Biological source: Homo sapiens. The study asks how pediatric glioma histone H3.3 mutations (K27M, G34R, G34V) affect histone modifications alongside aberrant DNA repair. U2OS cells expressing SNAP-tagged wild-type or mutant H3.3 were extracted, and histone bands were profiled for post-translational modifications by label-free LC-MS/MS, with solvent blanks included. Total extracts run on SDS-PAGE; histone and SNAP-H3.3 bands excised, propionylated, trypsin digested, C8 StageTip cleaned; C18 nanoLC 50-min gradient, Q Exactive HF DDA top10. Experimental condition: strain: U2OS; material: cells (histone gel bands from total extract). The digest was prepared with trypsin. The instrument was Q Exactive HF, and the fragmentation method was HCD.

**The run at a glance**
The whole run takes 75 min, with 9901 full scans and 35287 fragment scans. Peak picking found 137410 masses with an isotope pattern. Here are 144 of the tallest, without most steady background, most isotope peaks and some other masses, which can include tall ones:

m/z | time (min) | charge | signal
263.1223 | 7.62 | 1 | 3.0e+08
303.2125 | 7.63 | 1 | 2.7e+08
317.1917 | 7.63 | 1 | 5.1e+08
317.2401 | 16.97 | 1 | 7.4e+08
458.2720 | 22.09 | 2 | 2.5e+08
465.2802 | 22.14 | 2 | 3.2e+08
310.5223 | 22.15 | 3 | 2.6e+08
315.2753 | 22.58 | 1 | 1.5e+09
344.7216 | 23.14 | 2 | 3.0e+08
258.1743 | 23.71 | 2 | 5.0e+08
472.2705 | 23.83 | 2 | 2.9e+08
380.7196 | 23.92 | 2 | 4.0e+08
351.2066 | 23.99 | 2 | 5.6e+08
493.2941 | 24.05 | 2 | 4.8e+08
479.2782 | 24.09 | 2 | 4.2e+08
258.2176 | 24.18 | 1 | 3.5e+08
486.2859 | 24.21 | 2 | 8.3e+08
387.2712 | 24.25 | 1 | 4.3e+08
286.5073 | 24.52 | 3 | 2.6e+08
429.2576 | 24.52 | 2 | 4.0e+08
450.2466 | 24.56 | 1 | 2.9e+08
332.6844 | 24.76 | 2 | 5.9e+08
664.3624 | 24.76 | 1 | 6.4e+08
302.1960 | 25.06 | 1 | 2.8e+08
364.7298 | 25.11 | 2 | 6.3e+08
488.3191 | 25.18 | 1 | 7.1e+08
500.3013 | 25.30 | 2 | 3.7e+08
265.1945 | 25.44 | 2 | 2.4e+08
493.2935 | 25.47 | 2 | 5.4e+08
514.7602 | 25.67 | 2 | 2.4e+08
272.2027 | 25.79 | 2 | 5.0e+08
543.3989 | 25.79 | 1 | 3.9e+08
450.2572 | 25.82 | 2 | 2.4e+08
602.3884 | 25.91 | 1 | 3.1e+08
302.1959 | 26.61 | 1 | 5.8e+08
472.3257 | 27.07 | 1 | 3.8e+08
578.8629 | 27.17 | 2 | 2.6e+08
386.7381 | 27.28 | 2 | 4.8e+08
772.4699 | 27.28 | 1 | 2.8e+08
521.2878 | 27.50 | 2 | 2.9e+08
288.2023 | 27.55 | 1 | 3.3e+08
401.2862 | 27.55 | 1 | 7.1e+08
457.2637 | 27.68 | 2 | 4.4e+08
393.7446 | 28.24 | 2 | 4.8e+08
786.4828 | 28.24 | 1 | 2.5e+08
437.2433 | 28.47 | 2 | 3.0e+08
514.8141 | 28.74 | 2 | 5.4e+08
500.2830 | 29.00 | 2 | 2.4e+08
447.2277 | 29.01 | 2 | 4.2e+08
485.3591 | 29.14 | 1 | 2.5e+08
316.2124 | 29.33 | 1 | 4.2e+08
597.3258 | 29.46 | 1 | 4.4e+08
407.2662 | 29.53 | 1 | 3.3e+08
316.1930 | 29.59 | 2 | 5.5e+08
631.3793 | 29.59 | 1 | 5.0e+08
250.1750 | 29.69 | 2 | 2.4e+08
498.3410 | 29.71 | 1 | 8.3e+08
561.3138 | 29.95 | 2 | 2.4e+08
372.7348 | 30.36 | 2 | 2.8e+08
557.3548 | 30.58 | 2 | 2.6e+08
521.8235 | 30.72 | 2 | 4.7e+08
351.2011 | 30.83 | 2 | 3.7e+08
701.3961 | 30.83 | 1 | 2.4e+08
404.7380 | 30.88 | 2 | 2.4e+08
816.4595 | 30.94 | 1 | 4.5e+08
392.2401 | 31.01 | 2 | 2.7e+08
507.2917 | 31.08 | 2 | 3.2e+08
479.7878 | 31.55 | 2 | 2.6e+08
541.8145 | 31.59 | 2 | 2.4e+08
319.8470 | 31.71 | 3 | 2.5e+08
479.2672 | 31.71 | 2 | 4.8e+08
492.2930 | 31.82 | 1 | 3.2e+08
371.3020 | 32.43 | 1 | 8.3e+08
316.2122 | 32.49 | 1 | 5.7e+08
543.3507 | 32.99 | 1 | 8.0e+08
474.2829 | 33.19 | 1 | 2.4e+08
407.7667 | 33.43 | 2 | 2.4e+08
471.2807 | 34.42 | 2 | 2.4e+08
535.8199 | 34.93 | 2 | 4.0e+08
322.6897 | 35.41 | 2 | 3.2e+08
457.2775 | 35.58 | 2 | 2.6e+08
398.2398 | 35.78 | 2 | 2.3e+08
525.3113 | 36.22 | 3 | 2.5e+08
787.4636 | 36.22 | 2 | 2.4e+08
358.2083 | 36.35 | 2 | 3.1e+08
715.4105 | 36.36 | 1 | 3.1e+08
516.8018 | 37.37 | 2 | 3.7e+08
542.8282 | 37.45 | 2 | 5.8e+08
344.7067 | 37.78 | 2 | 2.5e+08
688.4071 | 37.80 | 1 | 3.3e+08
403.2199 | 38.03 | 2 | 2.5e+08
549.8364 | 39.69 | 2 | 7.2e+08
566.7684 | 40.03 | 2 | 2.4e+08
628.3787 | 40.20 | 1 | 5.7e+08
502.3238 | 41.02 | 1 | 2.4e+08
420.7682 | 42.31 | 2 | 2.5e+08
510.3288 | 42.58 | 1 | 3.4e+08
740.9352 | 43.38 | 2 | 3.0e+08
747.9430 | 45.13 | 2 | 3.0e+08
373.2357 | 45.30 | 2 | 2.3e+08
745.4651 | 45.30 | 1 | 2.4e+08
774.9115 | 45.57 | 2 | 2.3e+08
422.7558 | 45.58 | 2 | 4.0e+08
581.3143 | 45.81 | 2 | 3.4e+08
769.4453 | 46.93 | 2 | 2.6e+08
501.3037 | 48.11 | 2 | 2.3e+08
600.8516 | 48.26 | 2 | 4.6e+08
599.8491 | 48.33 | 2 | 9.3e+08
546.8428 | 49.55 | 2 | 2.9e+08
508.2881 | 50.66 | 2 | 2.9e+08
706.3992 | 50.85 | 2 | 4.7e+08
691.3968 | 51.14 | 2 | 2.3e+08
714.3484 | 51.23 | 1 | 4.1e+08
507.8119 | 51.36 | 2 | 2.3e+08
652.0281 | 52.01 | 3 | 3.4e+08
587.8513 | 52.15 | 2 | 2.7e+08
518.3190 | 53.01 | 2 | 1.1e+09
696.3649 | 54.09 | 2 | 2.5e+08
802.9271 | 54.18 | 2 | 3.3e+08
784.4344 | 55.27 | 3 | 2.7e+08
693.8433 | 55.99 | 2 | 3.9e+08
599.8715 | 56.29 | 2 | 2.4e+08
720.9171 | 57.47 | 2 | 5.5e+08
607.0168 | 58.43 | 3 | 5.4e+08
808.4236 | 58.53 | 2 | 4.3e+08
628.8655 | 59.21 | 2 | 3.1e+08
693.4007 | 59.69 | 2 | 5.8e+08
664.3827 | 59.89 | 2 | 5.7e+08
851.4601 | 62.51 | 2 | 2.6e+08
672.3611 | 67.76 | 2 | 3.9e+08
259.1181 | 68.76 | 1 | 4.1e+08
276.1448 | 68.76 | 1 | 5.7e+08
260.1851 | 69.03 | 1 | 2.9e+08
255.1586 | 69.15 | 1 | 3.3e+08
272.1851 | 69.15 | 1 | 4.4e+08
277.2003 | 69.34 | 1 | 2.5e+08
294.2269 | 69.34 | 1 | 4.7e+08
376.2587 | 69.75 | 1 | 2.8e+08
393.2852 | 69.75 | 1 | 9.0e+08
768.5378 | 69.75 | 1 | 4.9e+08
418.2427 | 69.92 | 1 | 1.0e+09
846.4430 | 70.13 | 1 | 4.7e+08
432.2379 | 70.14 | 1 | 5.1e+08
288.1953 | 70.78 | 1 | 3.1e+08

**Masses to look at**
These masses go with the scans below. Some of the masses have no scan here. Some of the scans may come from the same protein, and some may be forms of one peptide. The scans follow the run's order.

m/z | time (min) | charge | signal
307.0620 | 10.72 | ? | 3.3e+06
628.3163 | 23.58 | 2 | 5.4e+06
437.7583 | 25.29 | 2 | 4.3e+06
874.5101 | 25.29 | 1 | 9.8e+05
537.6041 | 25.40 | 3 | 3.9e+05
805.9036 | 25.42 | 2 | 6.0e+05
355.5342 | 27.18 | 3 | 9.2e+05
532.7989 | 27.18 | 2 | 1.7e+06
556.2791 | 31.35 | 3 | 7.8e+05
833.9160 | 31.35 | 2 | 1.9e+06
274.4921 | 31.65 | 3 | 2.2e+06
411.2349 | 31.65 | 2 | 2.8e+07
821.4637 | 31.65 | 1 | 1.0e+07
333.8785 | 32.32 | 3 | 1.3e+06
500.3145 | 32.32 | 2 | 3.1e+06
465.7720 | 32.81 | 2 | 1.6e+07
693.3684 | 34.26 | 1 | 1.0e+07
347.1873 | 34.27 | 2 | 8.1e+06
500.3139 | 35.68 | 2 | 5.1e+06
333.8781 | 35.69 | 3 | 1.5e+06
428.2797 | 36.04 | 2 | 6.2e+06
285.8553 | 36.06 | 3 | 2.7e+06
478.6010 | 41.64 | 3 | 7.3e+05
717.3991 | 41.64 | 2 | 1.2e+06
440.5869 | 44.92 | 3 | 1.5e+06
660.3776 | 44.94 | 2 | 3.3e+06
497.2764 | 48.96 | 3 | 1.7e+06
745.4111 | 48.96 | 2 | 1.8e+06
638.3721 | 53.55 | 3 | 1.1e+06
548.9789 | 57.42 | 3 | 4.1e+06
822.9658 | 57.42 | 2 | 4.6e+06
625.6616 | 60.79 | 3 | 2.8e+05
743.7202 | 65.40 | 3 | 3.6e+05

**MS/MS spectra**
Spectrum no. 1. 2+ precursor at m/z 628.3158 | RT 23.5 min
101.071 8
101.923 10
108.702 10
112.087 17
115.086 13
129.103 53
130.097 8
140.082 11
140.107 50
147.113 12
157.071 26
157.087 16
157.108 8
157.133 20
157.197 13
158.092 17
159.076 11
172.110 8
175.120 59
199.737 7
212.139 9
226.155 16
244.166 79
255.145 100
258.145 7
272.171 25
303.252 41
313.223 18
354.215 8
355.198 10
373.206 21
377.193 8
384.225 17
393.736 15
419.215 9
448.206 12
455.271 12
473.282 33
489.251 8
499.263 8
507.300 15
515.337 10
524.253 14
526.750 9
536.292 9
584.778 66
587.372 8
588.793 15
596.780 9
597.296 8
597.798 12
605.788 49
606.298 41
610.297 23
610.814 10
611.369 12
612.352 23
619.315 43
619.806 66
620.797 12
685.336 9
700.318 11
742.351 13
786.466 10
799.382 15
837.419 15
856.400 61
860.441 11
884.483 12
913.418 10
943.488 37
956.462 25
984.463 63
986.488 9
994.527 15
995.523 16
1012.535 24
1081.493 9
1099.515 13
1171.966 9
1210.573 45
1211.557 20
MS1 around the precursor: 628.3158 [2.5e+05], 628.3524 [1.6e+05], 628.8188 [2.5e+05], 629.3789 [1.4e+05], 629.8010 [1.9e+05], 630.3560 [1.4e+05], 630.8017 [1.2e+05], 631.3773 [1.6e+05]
Peptide matches: {"GTGR[+28.0313]GGGGGGGGGAPR": "85%"}
Source protein: Serine/arginine-rich splicing factor 1 (SRSF1, Q07955)
Ion assignments: y2-NH3 (255.15), precursor-NH3++ (619.81), b14 (984.46), b12 (856.40), y1 (175.12), precursor-H2O++ (619.32), y2 (272.17), a14 (956.46), b8-H2O (610.30), imm R-NH3 (112.09), y1-NH3 (158.09), b11 (799.38), b10 (742.35), b13-H2O++ (448.21), b2 (159.08), b13 (913.42), b9 (685.34), b15 (1081.49), y1-H2O (157.11)

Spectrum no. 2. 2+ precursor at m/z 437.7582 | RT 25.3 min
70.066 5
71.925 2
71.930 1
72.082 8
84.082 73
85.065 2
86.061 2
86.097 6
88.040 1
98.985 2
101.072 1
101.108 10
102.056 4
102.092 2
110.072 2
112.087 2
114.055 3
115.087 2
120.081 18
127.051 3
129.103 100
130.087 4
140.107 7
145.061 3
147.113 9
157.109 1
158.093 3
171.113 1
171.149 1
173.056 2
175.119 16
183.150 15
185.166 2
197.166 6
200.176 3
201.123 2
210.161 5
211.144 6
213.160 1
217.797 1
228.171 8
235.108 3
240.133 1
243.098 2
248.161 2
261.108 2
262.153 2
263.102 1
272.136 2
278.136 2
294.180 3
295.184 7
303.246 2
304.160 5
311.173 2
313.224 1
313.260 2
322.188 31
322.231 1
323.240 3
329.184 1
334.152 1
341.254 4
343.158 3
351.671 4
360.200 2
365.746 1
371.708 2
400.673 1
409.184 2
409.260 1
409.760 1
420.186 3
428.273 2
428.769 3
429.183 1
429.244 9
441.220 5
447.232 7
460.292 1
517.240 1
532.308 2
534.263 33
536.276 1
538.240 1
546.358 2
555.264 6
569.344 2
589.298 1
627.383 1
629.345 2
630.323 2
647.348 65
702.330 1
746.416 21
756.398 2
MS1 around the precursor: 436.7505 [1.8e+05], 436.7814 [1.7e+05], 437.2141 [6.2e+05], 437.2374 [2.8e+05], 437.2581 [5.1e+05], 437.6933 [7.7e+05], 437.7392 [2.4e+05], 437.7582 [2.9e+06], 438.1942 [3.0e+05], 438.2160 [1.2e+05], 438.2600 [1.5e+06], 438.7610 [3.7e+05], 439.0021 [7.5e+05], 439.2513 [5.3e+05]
Peptide matches: {"KVISSANR": "99%"}
Source protein: Large ribosomal subunit protein uL2 (RPL8, P62917)
Ion assignments: imm K-NH3 (84.08), y6 (647.35), y5 (534.26), y7 (746.42), y1 (175.12), a1 (101.11), precursor-NH3++ (429.24), b2 (228.17), imm V (72.08), y4 (447.23), b2-NH3 (211.14), imm L/I (86.10), b2-H2O (210.16), b3 (341.25), a2 (200.18), y1-NH3 (158.09), a3 (313.26), imm R-NH3 (112.09), y2-NH3 (272.14), y6-NH3 (630.32), y3 (360.20), y5-NH3 (517.24), y1-H2O (157.11)

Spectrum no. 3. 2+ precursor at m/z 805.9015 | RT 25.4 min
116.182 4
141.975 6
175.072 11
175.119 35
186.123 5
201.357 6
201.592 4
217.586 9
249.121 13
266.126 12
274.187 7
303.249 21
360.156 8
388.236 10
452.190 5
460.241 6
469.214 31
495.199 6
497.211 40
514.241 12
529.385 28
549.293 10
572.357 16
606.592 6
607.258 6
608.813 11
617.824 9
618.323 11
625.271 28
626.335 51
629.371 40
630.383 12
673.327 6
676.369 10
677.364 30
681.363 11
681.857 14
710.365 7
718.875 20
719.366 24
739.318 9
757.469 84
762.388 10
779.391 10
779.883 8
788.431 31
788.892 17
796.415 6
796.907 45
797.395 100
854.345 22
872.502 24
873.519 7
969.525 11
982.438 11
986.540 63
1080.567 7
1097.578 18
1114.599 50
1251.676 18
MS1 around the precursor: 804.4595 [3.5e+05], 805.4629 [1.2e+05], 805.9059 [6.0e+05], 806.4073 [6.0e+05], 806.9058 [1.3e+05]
Peptide matches: {"SSGQHQNDKGK[+56.0262]NVR": "90%"}
Source protein: Basigin (BSG, P35613)
Ion assignments: precursor-NH3++ (797.40), y6 (757.47), y8 (986.54), y10++ (626.34), y9 (1114.60), precursor-H2O++ (796.91), b5 (497.21), y5 (629.37), y1 (175.12), a5 (469.21), b6 (625.27), y7 (872.50), b8 (854.35), y12++ (718.88), y10 (1251.68), y9-NH3 (1097.58), y4 (572.36), y11-NH3++ (681.86), internal QH (266.13), y11-H2O++ (681.36), b9 (982.44), y10-NH3++ M+1 (618.32), b2 (175.07), y8-NH3 (969.53), y13++ (762.39), y9-NH3++ (549.29), y3 (388.24), y10-NH3++ (617.82), b7 (739.32), b4 (360.16), y12-NH3++ (710.37), y2 (274.19), internal HQND (495.20), b6-H2O (607.26)

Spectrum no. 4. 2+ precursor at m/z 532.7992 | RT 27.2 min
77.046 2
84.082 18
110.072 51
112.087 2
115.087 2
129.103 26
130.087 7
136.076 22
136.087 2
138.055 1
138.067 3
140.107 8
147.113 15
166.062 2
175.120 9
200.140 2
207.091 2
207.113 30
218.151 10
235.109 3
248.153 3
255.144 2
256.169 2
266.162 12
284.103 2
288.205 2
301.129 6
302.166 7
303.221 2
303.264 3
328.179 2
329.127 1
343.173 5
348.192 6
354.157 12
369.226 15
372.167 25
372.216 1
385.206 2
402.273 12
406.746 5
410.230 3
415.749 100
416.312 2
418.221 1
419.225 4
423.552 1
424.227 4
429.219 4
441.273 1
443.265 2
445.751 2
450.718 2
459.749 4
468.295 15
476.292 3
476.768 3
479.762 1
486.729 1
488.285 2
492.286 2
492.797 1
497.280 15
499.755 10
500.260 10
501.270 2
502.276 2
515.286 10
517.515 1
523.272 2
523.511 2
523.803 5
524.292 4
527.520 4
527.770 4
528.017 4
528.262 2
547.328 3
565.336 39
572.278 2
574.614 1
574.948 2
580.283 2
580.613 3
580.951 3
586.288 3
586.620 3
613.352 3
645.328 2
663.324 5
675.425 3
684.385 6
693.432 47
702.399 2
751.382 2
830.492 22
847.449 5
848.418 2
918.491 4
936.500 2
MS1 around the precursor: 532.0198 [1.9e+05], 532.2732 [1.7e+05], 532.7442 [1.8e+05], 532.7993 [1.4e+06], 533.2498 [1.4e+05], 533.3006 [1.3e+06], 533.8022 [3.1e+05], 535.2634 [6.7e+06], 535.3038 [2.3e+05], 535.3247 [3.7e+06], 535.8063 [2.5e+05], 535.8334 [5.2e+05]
Peptide matches: {"AYHKYK[+56.0262]AK": "90%"}
Source protein: Large ribosomal subunit protein uL2 (RPL8, P62917)
Ion assignments: y6++ (415.75), imm H (110.07), y5 (693.43), y4 (565.34), a2 (207.11), y1-H2O (129.10), b3 (372.17), y6 (830.49), imm Y (136.08), imm K-NH3 (84.08), y1 (147.11), y7++ (497.28), b3-H2O (354.16), y3 (402.27), internal HK (266.16), y2 (218.15), b4 (500.26), y1-NH3 (130.09), internal YH (301.13), internal YK[+56.0262] (348.19), b6 (847.45), b5 (663.32), b7 (918.49), b6++ (424.23), b7++ (459.75), precursor-NH3++ (524.29), b2 (235.11), internal HKYK[+56.0262] (613.35), y4-H2O (547.33), internal KYK[+56.0262] (476.29), y2-H2O (200.14)

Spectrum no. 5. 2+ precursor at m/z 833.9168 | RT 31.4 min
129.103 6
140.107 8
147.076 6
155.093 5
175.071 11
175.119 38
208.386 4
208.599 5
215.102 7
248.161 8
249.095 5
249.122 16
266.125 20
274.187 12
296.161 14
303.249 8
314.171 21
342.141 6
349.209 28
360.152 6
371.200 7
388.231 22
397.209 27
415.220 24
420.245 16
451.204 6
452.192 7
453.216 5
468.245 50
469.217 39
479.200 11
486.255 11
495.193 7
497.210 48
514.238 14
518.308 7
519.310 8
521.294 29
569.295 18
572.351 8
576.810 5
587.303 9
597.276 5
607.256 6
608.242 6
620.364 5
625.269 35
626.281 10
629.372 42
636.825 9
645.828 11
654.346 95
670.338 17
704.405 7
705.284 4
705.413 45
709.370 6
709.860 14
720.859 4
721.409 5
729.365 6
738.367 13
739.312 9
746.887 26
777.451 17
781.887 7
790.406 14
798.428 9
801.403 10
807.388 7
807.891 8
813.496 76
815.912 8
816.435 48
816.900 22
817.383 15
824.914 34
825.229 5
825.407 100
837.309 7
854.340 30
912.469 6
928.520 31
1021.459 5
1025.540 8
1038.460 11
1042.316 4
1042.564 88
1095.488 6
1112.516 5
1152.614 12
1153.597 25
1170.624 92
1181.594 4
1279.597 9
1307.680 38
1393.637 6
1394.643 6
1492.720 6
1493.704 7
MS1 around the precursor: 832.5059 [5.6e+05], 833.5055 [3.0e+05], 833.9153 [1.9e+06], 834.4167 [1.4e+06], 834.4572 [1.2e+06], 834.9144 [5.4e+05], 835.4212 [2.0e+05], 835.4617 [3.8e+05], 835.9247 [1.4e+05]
Against scan 3, this peptide measures about 56.03 Da heavier. Shared peaks include scan 3's b6, b7, b8, y1, y2, y3, y4 and y5. Moved by the same mass: that scan's b9 to 1038.46, y6 to 813.50, y7 to 928.52, y8 to 1042.56, y9 to 1170.62.
Peptide matches: {"SSGQHQNDK[+56.0262]GK[+56.0262]NVR": "90%"}
Source protein: Basigin (BSG, P35613)
Ion assignments: precursor-NH3++ (825.41), y10++ (654.35), y9 (1170.62), y8 (1042.56), y6 (813.50), b5 (497.21), y5 (629.37), a5 (469.22), y1 (175.12), y10 (1307.68), b6 (625.27), precursor-H2O++ (824.91), y7 (928.52), b8 (854.34), y12++ (746.89), y9-NH3 (1153.60), y3 (388.23), internal QH (266.13), y13++ (790.41), y11-NH3++ (709.86), y12-NH3++ (738.37), y2 (274.19), y9-H2O (1152.61), b5-H2O (479.20), b2 (175.07), b9 (1038.46), y10-NH3++ (645.83), b11 (1279.60), b7 (739.31), y4 (572.35), y8-NH3 (1025.54), y3-NH3 (371.20), y13-NH3++ (781.89), b8-NH3 (837.31), internal HQND (495.19), b6-NH3 (608.24), b4 (360.15), b10 (1095.49), internal GQHQ (451.20), y11-H2O++ (709.37), b4-H2O (342.14), b6-H2O (607.26), b12 M+1 (1394.64), a2 (147.08), b12 (1393.64), b13 (1492.72), y9-H2O++ (576.81), a6 (597.28)

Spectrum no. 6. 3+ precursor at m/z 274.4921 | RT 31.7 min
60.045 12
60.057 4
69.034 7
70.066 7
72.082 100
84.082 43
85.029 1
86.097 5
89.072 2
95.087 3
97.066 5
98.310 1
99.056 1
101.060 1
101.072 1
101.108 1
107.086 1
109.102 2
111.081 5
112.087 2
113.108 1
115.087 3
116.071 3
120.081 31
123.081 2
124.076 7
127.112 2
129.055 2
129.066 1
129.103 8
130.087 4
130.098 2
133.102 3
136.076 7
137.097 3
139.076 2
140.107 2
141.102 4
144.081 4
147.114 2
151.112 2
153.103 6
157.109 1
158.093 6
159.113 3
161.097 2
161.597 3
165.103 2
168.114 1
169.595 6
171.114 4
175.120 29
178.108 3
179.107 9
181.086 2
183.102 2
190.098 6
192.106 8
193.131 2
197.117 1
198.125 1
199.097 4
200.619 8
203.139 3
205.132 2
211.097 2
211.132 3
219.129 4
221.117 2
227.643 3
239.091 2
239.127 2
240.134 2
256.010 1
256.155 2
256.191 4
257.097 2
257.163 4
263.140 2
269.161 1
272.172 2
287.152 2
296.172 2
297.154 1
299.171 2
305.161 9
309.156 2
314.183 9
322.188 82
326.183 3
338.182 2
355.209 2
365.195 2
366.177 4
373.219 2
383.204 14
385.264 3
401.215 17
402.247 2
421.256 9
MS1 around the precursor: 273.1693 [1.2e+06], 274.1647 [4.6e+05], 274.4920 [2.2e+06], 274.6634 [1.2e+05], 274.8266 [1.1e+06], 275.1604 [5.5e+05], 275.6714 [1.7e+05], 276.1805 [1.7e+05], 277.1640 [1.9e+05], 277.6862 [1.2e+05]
Peptide matches: {"KGAGSVFR": "98%"}
Source protein: Large ribosomal subunit protein uL2 (RPL8, P62917)
Ion assignments: imm V (72.08), y2 (322.19), imm K-NH3 (84.08), imm F (120.08), y1 (175.12), b5 (401.22), b5-H2O (383.20), imm S (60.05), y3 (421.26), y2-NH3 (305.16), b4 (314.18), b5-H2O++ (192.11), y1-NH3 (158.09), b3 (257.16), y3++ (211.13), y2++ (161.60), b4-H2O (296.17), a5 (373.22), y7-H2O++ (338.18), imm R-NH3 (112.09), b3-NH3 (240.13), b4-NH3 (297.15), a1 (101.11), internal GA (129.07), internal GA-CO (101.07), b2-H2O (168.11), y1-H2O (157.11)

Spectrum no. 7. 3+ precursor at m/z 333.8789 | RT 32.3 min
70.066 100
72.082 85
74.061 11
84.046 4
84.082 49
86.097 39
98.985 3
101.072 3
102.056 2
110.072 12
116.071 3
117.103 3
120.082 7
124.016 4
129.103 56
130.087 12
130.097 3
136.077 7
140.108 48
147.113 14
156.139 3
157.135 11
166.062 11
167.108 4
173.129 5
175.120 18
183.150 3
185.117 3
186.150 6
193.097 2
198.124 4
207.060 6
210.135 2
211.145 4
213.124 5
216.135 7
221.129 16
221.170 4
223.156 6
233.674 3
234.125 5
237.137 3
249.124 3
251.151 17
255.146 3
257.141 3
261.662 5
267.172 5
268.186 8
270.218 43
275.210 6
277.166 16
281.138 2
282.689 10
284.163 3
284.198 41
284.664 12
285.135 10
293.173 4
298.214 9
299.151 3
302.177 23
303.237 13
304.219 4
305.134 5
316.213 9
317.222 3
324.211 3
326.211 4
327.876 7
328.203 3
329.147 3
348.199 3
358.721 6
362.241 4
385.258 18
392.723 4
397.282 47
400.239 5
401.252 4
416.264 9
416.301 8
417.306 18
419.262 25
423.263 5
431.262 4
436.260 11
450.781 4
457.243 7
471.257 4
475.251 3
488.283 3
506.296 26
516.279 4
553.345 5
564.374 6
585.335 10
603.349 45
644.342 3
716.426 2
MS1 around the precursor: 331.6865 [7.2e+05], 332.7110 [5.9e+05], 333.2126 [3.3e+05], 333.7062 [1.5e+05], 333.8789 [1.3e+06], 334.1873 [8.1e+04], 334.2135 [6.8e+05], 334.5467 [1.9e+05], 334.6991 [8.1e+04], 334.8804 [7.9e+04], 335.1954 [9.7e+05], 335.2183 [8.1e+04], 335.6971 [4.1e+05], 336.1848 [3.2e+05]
Peptide matches: {"VK[+56.0262]LPSGSKK": "90%"}
Source protein: Large ribosomal subunit protein uL2 (RPL8, P62917)
Ion assignments: imm P (70.07), imm V (72.08), y1-H2O (129.10), imm K-NH3 (84.08), b3 (397.28), y6 (603.35), internal K[+56.0262]L-CO (270.22), b2 (284.20), imm L/I (86.10), y5 (506.30), y4 (419.26), y6++ (302.18), y1 (147.11), y1-NH3 (130.09), y1++ (74.06), y6-H2O (585.34), internal K[+56.0262]L (298.21), internal PSGSK (457.24), internal SK (216.14), precursor-H2O+++ (327.88), y2 (275.21), y7++ (358.72), b2-NH3 (267.17), y6-H2O++ (293.17), y3 (362.24), y4-H2O (401.25), internal LP (211.15), y8++ (450.78), internal SK-H2O (198.12), precursor-NH3+++ (328.20), y5-H2O (488.28), internal LP-CO (183.15), internal PSGS (329.15), y4++ (210.14), y7 (716.43)

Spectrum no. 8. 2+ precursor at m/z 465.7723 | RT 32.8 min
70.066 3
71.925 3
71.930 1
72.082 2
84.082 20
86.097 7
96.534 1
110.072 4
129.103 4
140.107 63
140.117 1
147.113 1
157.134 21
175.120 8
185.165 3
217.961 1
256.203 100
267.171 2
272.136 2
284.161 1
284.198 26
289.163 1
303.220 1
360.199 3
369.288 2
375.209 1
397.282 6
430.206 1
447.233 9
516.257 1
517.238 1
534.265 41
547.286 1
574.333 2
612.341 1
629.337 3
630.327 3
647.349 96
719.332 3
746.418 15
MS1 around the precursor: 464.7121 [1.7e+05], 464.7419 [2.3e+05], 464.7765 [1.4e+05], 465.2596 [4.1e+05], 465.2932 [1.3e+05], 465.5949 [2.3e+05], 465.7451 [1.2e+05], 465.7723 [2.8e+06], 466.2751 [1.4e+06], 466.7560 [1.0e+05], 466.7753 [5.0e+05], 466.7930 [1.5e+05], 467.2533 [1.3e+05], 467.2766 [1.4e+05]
Compared with scan 2, this peptide measures about 56.03 Da heavier. The peaks in common include that scan's y1, y3, y4, y5, y6 and y7. Moved by the same mass: scan 2's b2 to 284.20, b3 to 397.28.
Peptide matches: {"K[+56.0262]VISSANR": "85%", "[+56.0262]-KVISSANR": "5%"}
Source protein: Large ribosomal subunit protein uL2 (RPL8, P62917)
Ion assignments (first sequence): a2 (256.20), y6 (647.35), y5 (534.27), b2 (284.20), a1 (157.13), y7 (746.42), y4 (447.23), y1 (175.12), imm L/I (86.10), b3 (397.28), y6-NH3 (630.33), y3 (360.20), y6-H2O (629.34), imm V (72.08), b2-NH3 (267.17), y2-NH3 (272.14), a3 (369.29), y5-H2O (516.26), y5-NH3 (517.24), y2 (289.16), y4-NH3 (430.21)

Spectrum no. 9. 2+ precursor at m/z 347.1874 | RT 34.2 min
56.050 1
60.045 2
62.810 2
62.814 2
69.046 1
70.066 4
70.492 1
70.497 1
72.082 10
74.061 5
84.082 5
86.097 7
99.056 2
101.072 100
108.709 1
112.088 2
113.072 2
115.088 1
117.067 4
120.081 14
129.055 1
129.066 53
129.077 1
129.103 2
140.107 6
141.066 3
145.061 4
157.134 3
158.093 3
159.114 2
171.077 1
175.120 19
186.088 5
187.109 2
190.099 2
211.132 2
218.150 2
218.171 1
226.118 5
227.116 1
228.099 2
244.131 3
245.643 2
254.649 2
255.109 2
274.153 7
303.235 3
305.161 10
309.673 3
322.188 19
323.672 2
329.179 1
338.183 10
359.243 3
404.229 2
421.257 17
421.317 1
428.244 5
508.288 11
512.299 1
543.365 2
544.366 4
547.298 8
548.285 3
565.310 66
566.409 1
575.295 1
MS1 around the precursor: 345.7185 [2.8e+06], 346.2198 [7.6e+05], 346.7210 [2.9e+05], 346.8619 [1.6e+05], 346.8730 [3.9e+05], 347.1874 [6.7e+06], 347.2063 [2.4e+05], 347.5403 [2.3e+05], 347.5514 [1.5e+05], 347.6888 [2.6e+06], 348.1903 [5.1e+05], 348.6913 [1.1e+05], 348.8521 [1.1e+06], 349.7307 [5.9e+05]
Against scan 6, this peptide measures about 128.09 Da lighter. The peaks in common include that scan's y1, y2 and y3. Moved by the same mass: scan 6's b3 to 129.07 (b2 here), b4 to 186.09 (b3 here).
Peptide matches: {"GAGSVFR": "98%"}
Source protein: Large ribosomal subunit protein uL2 (RPL8, P62917)
Ion assignments: a2 (101.07), y5 (565.31), b2 (129.07), y2 (322.19), y1 (175.12), y3 (421.26), imm F (120.08), y4 (508.29), y2-NH3 (305.16), precursor-H2O++ (338.18), imm V (72.08), y5-H2O (547.30), y5-H2O++ (274.15), b3 (186.09), internal GSV-H2O (226.12), internal GS (145.06), internal GS-CO (117.07), y6-H2O++ (309.67), y5-NH3 (548.29), a3 (158.09), internal GSV (244.13), internal SV-CO (159.11), y4++ (254.65), y4-H2O++ (245.64), b4-H2O (255.11), imm S (60.05), y3-NH3 (404.23), imm R-NH3 (112.09), internal SV (187.11)

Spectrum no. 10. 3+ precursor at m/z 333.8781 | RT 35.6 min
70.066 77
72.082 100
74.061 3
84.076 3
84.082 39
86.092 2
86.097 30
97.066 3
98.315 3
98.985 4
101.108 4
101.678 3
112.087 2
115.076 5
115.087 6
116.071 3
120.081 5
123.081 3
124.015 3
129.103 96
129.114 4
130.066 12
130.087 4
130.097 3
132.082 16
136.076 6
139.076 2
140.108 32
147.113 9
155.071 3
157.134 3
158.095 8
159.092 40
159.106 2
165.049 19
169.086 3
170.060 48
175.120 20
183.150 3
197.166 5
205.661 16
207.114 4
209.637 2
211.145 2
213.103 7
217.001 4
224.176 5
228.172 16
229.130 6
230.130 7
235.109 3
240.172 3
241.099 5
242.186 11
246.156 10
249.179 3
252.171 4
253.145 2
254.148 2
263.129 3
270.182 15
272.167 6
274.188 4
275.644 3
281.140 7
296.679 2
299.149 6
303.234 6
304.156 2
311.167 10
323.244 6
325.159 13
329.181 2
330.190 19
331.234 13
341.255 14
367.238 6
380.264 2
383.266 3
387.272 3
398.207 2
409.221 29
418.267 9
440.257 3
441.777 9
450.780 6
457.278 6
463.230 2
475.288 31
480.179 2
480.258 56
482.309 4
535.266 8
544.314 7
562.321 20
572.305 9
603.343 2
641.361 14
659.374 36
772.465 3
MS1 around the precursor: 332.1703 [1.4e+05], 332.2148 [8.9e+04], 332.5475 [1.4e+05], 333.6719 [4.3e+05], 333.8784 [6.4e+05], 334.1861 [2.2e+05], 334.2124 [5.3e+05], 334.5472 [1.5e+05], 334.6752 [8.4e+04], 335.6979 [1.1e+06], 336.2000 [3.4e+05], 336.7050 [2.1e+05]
Same precursor as scan 7, but 3 min later. A modification may sit on another residue here, which would move the fragments between the two sites. Recurring here: scan 7's y1, y1++ and y8++.
Peptide matches: {"VKLPSGSK[+56.0262]K": "90%"}
Source protein: Large ribosomal subunit protein uL2 (RPL8, P62917)
Ion assignments: imm V (72.08), y1-H2O (129.10), imm P (70.07), imm K-NH3 (84.08), y6 (659.37), y4 (475.29), imm L/I (86.10), y5 (562.32), y6++ (330.19), b2 (228.17), b3 (341.26), y6-H2O (641.36), y2 (331.23), y3 (418.27), y1 (147.11), y8-H2O++ (441.78), y5-H2O (544.31), y4-H2O (457.28), y8++ (450.78), b3-H2O (323.24), y1-NH3 (130.09), imm K (101.11), y7 (772.47), y1++ (74.06), b2-NH3 (211.15), internal GSK[+56.0262] (329.18), y3++ (209.64)

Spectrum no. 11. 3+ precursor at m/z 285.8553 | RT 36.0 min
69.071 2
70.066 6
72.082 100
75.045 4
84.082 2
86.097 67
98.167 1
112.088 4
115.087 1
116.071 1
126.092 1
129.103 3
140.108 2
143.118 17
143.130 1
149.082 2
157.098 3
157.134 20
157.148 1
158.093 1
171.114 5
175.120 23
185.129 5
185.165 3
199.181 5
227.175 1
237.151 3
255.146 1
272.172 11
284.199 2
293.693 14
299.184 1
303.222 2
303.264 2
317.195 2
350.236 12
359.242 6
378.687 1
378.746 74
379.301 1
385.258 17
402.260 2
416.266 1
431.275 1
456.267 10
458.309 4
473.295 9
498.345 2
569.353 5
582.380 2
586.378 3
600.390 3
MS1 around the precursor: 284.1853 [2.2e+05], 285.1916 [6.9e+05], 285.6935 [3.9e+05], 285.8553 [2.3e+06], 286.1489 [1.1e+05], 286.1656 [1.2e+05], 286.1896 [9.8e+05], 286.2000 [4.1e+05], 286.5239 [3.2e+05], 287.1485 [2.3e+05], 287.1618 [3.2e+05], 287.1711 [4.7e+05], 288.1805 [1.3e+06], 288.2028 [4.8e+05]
Peptide matches: {"VGLIAARR": "99%"}
Source protein: Large ribosomal subunit protein uL2 (RPL8, P62917)
Ion assignments: imm V (72.08), y7++ (378.75), imm L/I (86.10), y1 (175.12), internal IA-CO (157.13), internal GL-CO (143.12), y5++ (293.69), y6++ (350.24), y4-NH3 (456.27), y4 (473.30), internal GL (171.11), y5-NH3 (569.35), internal IA (185.13), internal LI-CO (199.18), imm R-NH3 (112.09), y4++ (237.15), y5 (586.38), b2 (157.10), a2 (129.10), y3 (402.26), internal GLI (284.20), internal AAR (299.18), internal LI (227.18), y1-NH3 (158.09)

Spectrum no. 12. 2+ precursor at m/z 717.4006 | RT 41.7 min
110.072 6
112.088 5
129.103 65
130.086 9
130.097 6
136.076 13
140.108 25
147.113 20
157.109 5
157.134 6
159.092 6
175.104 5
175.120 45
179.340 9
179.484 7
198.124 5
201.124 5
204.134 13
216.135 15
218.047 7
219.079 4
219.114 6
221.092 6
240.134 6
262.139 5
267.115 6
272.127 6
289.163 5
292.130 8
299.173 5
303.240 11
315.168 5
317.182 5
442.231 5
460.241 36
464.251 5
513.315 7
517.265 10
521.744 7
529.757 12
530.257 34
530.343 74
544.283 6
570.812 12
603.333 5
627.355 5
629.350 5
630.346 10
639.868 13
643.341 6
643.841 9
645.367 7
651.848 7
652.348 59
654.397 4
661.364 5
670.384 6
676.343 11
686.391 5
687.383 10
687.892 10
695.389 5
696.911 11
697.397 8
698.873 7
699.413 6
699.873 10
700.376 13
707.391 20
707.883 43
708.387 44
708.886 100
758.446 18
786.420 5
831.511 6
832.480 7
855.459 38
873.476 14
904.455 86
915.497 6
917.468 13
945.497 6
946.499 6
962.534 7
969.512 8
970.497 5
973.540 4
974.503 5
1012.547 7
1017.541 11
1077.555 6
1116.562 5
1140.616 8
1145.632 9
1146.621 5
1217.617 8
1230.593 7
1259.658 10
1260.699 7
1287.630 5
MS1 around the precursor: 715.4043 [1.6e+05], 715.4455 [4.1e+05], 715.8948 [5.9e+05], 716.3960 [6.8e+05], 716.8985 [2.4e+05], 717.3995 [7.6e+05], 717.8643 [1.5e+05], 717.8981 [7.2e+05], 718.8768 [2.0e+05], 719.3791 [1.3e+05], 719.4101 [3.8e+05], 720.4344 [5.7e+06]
Peptide matches: {"YGAIRDIDLKNR": "99%"}
Source protein: Serine/arginine-rich splicing factor 1 (SRSF1, Q07955)
Ion assignments: precursor-NH3++ (708.89), b8 (904.46), y4 (530.34), y1 (175.12), precursor-H2O++ (708.39), y7-H2O (855.46), y6 (758.45), y7 (873.48), imm Y (136.08), b6 (676.34), b9 (1017.54), b11++ (630.35), b10 (1145.63), b3 (292.13), y5 (645.37), y4-NH3 (513.32), y8-NH3 (1012.55), b5-NH3 (544.28), b2 (221.09), imm R-NH3 (112.09), y2 (289.16), y5-H2O (627.36), y1-H2O (157.11)

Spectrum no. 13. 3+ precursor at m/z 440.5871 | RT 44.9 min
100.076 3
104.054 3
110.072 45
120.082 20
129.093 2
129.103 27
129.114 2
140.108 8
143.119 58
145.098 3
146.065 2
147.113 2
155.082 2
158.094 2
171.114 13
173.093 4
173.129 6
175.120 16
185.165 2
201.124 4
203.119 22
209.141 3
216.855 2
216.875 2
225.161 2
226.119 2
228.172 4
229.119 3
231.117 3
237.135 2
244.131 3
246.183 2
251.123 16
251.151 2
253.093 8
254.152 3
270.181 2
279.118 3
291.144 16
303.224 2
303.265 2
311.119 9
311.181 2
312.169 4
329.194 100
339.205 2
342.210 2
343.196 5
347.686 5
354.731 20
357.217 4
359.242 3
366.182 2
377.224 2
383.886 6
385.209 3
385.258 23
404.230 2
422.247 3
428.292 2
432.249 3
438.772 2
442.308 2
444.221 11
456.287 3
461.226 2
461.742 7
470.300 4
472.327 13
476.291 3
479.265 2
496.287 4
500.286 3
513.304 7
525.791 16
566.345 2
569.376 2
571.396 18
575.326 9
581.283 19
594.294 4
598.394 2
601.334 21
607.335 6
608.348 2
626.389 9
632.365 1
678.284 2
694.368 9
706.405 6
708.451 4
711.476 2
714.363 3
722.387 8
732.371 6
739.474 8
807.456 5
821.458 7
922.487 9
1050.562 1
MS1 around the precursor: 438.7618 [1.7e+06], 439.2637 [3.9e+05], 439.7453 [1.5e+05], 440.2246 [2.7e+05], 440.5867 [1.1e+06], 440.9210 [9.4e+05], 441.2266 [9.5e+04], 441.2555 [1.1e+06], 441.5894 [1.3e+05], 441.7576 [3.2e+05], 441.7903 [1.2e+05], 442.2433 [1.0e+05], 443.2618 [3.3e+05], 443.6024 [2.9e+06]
Peptide matches: {"GIVKDIIHDPGR": "99%"}
Source protein: Large ribosomal subunit protein uL2 (RPL8, P62917)
Ion assignments: y3 (329.19), a2 (143.12), imm H (110.07), y5 (581.28), y5++ (291.14), y1 (175.12), y9++ (525.79), b2 (171.11), y4 (444.22), y6 (694.37), b6 (626.39), y8 (922.49), y10++ (575.33), internal HD (253.09), b7 (739.47), y8++ (461.74), b5 (513.30), y10+++ (383.89), y6++ (347.69), y7 (807.46), internal DI-CO (201.12), internal VK (228.17), internal KDII (470.30), internal KDI (357.22), b9++ (496.29), y3-NH3 (312.17), internal KD (244.13), internal IVKD (456.29), internal DI (229.12), y7++ (404.23), y1-NH3 (158.09), internal DIIH (479.27), internal IHD (366.18), internal IH (251.15), a6 (598.39), imm R (129.11), a7 (711.48), b8++ (438.77), b3 (270.18), internal PG (155.08), y9 (1050.56)
Likely also present: FMTDPIR (2+), giving b2 (279.12), y3 (385.26), y4 (500.29), y5 (601.33), y6 (732.37)

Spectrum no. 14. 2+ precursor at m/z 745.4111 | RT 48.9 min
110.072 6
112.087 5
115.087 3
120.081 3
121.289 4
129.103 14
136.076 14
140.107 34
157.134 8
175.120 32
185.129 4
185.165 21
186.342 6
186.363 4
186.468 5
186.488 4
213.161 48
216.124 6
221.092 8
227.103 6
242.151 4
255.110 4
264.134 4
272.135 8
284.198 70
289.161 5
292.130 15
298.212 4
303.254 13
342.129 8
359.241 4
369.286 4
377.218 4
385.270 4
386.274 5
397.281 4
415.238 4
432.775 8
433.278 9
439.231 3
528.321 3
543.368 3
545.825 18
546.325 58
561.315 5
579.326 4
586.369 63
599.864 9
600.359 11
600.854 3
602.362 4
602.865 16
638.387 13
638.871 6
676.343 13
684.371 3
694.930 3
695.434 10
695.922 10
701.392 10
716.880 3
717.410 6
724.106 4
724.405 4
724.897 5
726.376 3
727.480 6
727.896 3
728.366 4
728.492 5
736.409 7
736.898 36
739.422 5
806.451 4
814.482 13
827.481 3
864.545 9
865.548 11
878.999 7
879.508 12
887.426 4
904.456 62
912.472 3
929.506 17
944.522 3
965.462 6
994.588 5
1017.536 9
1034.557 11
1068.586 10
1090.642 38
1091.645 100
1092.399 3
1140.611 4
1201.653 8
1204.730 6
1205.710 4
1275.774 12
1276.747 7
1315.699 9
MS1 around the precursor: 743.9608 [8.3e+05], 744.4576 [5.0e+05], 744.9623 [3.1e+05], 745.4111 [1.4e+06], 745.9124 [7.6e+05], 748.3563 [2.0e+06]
Against scan 12, the neutral mass is about 56.02 Da heavier. Shared peaks include that scan's b2, b3, b6, b8, b9, y1 and y2. Moved by the same mass: that scan's b10 to 1201.65, y4 to 586.37, y5 to 701.39, y6 to 814.48, y7 to 929.51.
Peptide matches: {"YGAIRDIDLK[+56.0262]NR": "90%"}
Source protein: Serine/arginine-rich splicing factor 1 (SRSF1, Q07955)
Ion assignments: y4 (586.37), b8 (904.46), precursor-NH3++ (736.90), y1 (175.12), y7 (929.51), b3 (292.13), imm Y (136.08), b6 (676.34), y6 (814.48), y8-NH3 (1068.59), y5 (701.39), b11 (1315.70), b9 (1017.54), b10 (1201.65), b2 (221.09), y2-NH3 (272.14), precursor-H2O++ (736.41), b5 (561.32), imm R-NH3 (112.09), y2 (289.16), a3 (264.13), internal GAI (242.15), b8-NH3 (887.43), y7-NH3 (912.47), y5-NH3 (684.37)

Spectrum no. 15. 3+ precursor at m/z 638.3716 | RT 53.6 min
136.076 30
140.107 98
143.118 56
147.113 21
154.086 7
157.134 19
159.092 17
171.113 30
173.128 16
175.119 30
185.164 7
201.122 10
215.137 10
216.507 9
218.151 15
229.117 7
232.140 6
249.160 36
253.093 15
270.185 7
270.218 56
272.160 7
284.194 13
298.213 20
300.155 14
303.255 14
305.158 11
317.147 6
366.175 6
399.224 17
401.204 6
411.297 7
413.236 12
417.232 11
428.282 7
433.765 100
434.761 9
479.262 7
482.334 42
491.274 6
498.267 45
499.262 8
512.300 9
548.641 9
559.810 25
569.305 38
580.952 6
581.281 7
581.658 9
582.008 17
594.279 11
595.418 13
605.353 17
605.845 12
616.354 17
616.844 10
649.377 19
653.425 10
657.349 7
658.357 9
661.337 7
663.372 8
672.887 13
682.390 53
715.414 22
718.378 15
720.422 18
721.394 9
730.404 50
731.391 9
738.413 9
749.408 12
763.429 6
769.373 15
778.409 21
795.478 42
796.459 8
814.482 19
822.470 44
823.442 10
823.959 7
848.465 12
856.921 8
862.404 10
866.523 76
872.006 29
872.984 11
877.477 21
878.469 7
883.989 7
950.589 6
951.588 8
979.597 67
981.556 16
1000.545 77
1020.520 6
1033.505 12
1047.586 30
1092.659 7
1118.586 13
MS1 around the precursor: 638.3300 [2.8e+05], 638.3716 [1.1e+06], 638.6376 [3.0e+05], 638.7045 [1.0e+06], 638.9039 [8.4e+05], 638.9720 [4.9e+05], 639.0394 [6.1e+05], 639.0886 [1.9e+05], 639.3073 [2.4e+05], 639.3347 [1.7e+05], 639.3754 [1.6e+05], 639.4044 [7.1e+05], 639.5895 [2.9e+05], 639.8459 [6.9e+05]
Relative to scan 13, the neutral mass is about 593.35 Da heavier. The peaks in common include scan 13's b2 and b3. Shifted by that mass, divided by the ion's charge: that scan's y9++ to 822.47 (y15++ here), y10++ to 872.01 (y16++ here).
Peptide matches: {"GIVK[+56.0262]DIIHDPGRGAPLAK": "90%"}
Source protein: Large ribosomal subunit protein uL2 (RPL8, P62917)
Ion assignments: y9++ (433.77), y9 (866.52), a2 (143.12), y14++ (730.40), y15++ (822.47), b9 (1047.59), b2 (171.11), y16++ (872.01), y11++ (559.81), y1 (147.11), internal VK[+56.0262]D (399.22), y12++ (616.35), y10 (981.56), y2 (218.15), y13++ (672.89), y11 (1118.59), b16++ (848.47), y2-NH3 (201.12), y14-H2O++ (721.39), y4 (428.28), internal DIIH (479.26), b17++ (883.99), b3 (270.19), y10++ (491.27)

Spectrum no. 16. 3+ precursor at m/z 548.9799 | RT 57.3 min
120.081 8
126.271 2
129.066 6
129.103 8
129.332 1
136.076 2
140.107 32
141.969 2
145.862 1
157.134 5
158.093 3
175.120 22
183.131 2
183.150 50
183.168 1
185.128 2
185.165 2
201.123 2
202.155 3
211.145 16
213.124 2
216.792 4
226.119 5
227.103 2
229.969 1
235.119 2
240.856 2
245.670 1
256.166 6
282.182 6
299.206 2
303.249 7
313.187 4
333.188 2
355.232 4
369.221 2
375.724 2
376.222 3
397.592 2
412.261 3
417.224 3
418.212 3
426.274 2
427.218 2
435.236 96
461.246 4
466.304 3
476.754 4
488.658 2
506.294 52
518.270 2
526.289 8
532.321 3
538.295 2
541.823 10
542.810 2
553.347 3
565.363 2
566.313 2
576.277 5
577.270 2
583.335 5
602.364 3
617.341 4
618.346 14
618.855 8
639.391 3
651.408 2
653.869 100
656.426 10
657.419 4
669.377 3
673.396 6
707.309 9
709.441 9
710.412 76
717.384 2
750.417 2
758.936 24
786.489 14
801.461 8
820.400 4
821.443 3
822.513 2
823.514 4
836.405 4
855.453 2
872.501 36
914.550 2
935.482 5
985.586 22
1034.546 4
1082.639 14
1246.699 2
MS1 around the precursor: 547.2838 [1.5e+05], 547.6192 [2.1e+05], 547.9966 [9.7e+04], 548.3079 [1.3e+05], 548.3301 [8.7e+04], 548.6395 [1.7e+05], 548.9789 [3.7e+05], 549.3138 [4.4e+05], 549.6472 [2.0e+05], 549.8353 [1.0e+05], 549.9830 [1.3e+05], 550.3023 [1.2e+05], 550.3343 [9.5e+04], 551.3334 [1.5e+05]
Peptide matches: {"GAPLAK[+56.0262]VVFRDPYR": "90%"}
Source protein: Large ribosomal subunit protein uL2 (RPL8, P62917)
Ion assignments: y10++ (653.87), y3 (435.24), y11++ (710.41), y12+++ (506.29), internal PL-CO (183.15), y12++ (758.94), y1 (175.12), internal PL (211.15), y9++ (618.35), imm F (120.08), y8++ (526.29), b2 (129.07), internal AK[+56.0262] (256.17), internal APL (282.18), internal LA-CO (157.13), b3 (226.12), y7-NH3 (935.48), y6-NH3 (836.41), y7++ (476.75), y8-NH3 (1034.55), internal AK[+56.0262]V (355.23), internal PLAK[+56.0262] (466.30), y1-NH3 (158.09), y3-H2O (417.22), y3-NH3 (418.21), y12-NH3++ (750.42), imm Y (136.08), internal LA (185.13), y6++ (427.22), internal VFRD (518.27)

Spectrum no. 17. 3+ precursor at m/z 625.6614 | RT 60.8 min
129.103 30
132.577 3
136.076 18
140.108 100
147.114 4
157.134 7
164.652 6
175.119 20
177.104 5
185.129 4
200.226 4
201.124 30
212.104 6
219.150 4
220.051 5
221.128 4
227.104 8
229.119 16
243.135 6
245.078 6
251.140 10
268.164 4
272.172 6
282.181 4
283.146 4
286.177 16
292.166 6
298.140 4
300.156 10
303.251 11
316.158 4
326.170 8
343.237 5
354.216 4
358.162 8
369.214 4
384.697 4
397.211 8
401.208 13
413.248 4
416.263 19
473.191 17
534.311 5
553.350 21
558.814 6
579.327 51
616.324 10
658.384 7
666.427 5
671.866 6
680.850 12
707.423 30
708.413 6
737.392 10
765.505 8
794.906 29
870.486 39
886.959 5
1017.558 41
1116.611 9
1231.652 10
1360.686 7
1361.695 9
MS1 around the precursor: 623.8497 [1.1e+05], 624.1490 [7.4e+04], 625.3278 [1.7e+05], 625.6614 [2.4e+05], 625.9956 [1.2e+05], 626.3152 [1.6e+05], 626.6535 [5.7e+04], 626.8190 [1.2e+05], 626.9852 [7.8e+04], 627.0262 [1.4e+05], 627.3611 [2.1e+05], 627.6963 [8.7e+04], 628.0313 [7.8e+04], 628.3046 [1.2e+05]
Peptide matches: {"TK[+56.0262]DIEDVFYKYGAIR via the M+1 peak": "90%"}
Source protein: Serine/arginine-rich splicing factor 1 (SRSF1, Q07955)
Ion assignments: y5 (579.33), y8 (1017.56), y7 (870.49), internal DI-CO (201.12), y6 (707.42), y13++ (794.91), y1 (175.12), y4 (416.26), imm Y (136.08), internal DIED (473.19), internal DI (229.12), b2 (286.18), b3 (401.21), y11++ (680.85), y10++ (616.32), y12++ (737.39), internal K[+56.0262]D (300.16), y10 (1231.65), y11 M+1 (1361.70), internal DIE (358.16), internal AI-CO (157.13), y11 (1360.69), y9++ (558.81), internal ED (245.08), internal YK (292.17), internal IE (243.14), y14++ (886.96), b2-H2O (268.16), y6++ (354.22), internal AI (185.13)

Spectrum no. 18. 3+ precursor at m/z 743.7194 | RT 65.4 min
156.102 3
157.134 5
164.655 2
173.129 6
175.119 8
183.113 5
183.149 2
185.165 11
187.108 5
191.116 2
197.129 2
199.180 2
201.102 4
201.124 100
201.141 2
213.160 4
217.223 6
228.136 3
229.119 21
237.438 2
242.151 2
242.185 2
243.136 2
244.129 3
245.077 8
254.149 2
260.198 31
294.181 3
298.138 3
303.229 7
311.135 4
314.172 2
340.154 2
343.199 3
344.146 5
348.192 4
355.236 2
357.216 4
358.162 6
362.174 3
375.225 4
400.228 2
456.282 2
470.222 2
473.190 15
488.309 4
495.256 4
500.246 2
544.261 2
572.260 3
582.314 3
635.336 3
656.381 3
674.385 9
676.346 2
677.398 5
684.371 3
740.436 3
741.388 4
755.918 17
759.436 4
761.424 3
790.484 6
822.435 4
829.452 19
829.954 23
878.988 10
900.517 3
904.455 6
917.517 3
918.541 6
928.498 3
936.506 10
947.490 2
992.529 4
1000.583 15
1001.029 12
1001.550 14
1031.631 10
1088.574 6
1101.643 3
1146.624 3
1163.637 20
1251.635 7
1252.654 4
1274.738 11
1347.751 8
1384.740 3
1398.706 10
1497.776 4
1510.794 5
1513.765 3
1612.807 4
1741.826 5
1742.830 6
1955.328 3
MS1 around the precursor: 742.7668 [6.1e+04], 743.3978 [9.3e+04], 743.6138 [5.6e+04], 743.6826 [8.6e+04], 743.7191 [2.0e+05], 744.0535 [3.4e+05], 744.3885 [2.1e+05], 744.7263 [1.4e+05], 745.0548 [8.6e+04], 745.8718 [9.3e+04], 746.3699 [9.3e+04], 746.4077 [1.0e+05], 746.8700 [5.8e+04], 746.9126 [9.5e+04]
Peptide matches: {"DIEDVFYK[+56.0262]YGAIRDIDLK": "90%"}
Source protein: Serine/arginine-rich splicing factor 1 (SRSF1, Q07955)
Ion assignments: a2 (201.12), y2 (260.20), y13++ M+1 (829.95), b2 (229.12), y10 (1163.64), y13++ (829.45), y12++ (755.92), b4 (473.19), y9 (1000.58), y16++ (1001.03), y14++ (878.99), y15++ (936.51), y11++ (674.39), internal ED (245.08), y11 (1347.75), b3 (358.16), b14 M+1 (1742.83), b14 (1741.83), internal EDV (344.15), y4 (488.31), y3 (375.23), y6 (759.44), y3-H2O (357.22), internal YK[+56.0262] (348.19), internal DVF (362.17), y10-NH3 (1146.62), b5 (572.26), internal RDID (500.25), internal IE (243.14), b3-H2O (340.15), internal GAI (242.15), a5 (544.26)

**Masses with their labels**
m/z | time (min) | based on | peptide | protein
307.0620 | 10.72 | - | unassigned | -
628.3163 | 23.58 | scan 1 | GTGR[+28.0313]GGGGGGGGGAPR | SRSF1
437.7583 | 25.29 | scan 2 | KVISSANR | RPL8
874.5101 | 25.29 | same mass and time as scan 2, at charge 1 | KVISSANR | RPL8
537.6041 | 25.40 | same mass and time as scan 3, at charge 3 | SSGQHQNDKGK[+56.0262]NVR | BSG
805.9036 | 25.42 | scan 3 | SSGQHQNDKGK[+56.0262]NVR | BSG
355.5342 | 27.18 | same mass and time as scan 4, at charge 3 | AYHKYK[+56.0262]AK | RPL8
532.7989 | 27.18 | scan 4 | AYHKYK[+56.0262]AK | RPL8
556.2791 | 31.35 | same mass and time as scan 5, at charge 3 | SSGQHQNDK[+56.0262]GK[+56.0262]NVR | BSG
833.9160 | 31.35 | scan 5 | SSGQHQNDK[+56.0262]GK[+56.0262]NVR | BSG
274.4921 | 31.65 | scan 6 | KGAGSVFR | RPL8
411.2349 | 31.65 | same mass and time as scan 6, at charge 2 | KGAGSVFR | RPL8
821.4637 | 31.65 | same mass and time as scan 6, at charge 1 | KGAGSVFR | RPL8
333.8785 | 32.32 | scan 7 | VK[+56.0262]LPSGSKK | RPL8
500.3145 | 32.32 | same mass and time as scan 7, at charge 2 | VK[+56.0262]LPSGSKK | RPL8
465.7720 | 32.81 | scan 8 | K[+56.0262]VISSANR (site uncertain) | RPL8
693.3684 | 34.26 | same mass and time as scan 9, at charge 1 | GAGSVFR | RPL8
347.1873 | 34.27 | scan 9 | GAGSVFR | RPL8
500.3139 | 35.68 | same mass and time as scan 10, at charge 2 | VKLPSGSK[+56.0262]K | RPL8
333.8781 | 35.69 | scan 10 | VKLPSGSK[+56.0262]K | RPL8
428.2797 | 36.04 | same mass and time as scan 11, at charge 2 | VGLIAARR | RPL8
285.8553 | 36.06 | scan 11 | VGLIAARR | RPL8
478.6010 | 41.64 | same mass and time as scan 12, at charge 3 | YGAIRDIDLKNR | SRSF1
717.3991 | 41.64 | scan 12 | YGAIRDIDLKNR | SRSF1
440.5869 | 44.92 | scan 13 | GIVKDIIHDPGR | RPL8
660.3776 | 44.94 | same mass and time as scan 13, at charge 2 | GIVKDIIHDPGR | RPL8
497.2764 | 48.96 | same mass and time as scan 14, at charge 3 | YGAIRDIDLK[+56.0262]NR | SRSF1
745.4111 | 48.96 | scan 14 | YGAIRDIDLK[+56.0262]NR | SRSF1
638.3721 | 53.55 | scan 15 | GIVK[+56.0262]DIIHDPGRGAPLAK | RPL8
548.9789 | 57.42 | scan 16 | GAPLAK[+56.0262]VVFRDPYR | RPL8
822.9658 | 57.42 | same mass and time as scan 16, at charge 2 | GAPLAK[+56.0262]VVFRDPYR | RPL8
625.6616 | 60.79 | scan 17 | TK[+56.0262]DIEDVFYKYGAIR via the M+1 peak | SRSF1
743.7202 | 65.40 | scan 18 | DIEDVFYK[+56.0262]YGAIRDIDLK | SRSF1

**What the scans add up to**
- Scans 1, 12, 14, 17 and 18: 4 peptides of Serine/arginine-rich splicing factor 1 (SRSF1, Q07955). These scans cover residues 29-50 and 94-109 of its 248 residues.
- Scans 2, 4, 6, 7, 8, 9, 10, 11, 13, 15 and 16: 9 peptides of Large ribosomal subunit protein uL2 (RPL8, P62917). These scans cover residues 10-17, 43-68, 148-163, 185-192 and 235-242 of its 257 residues.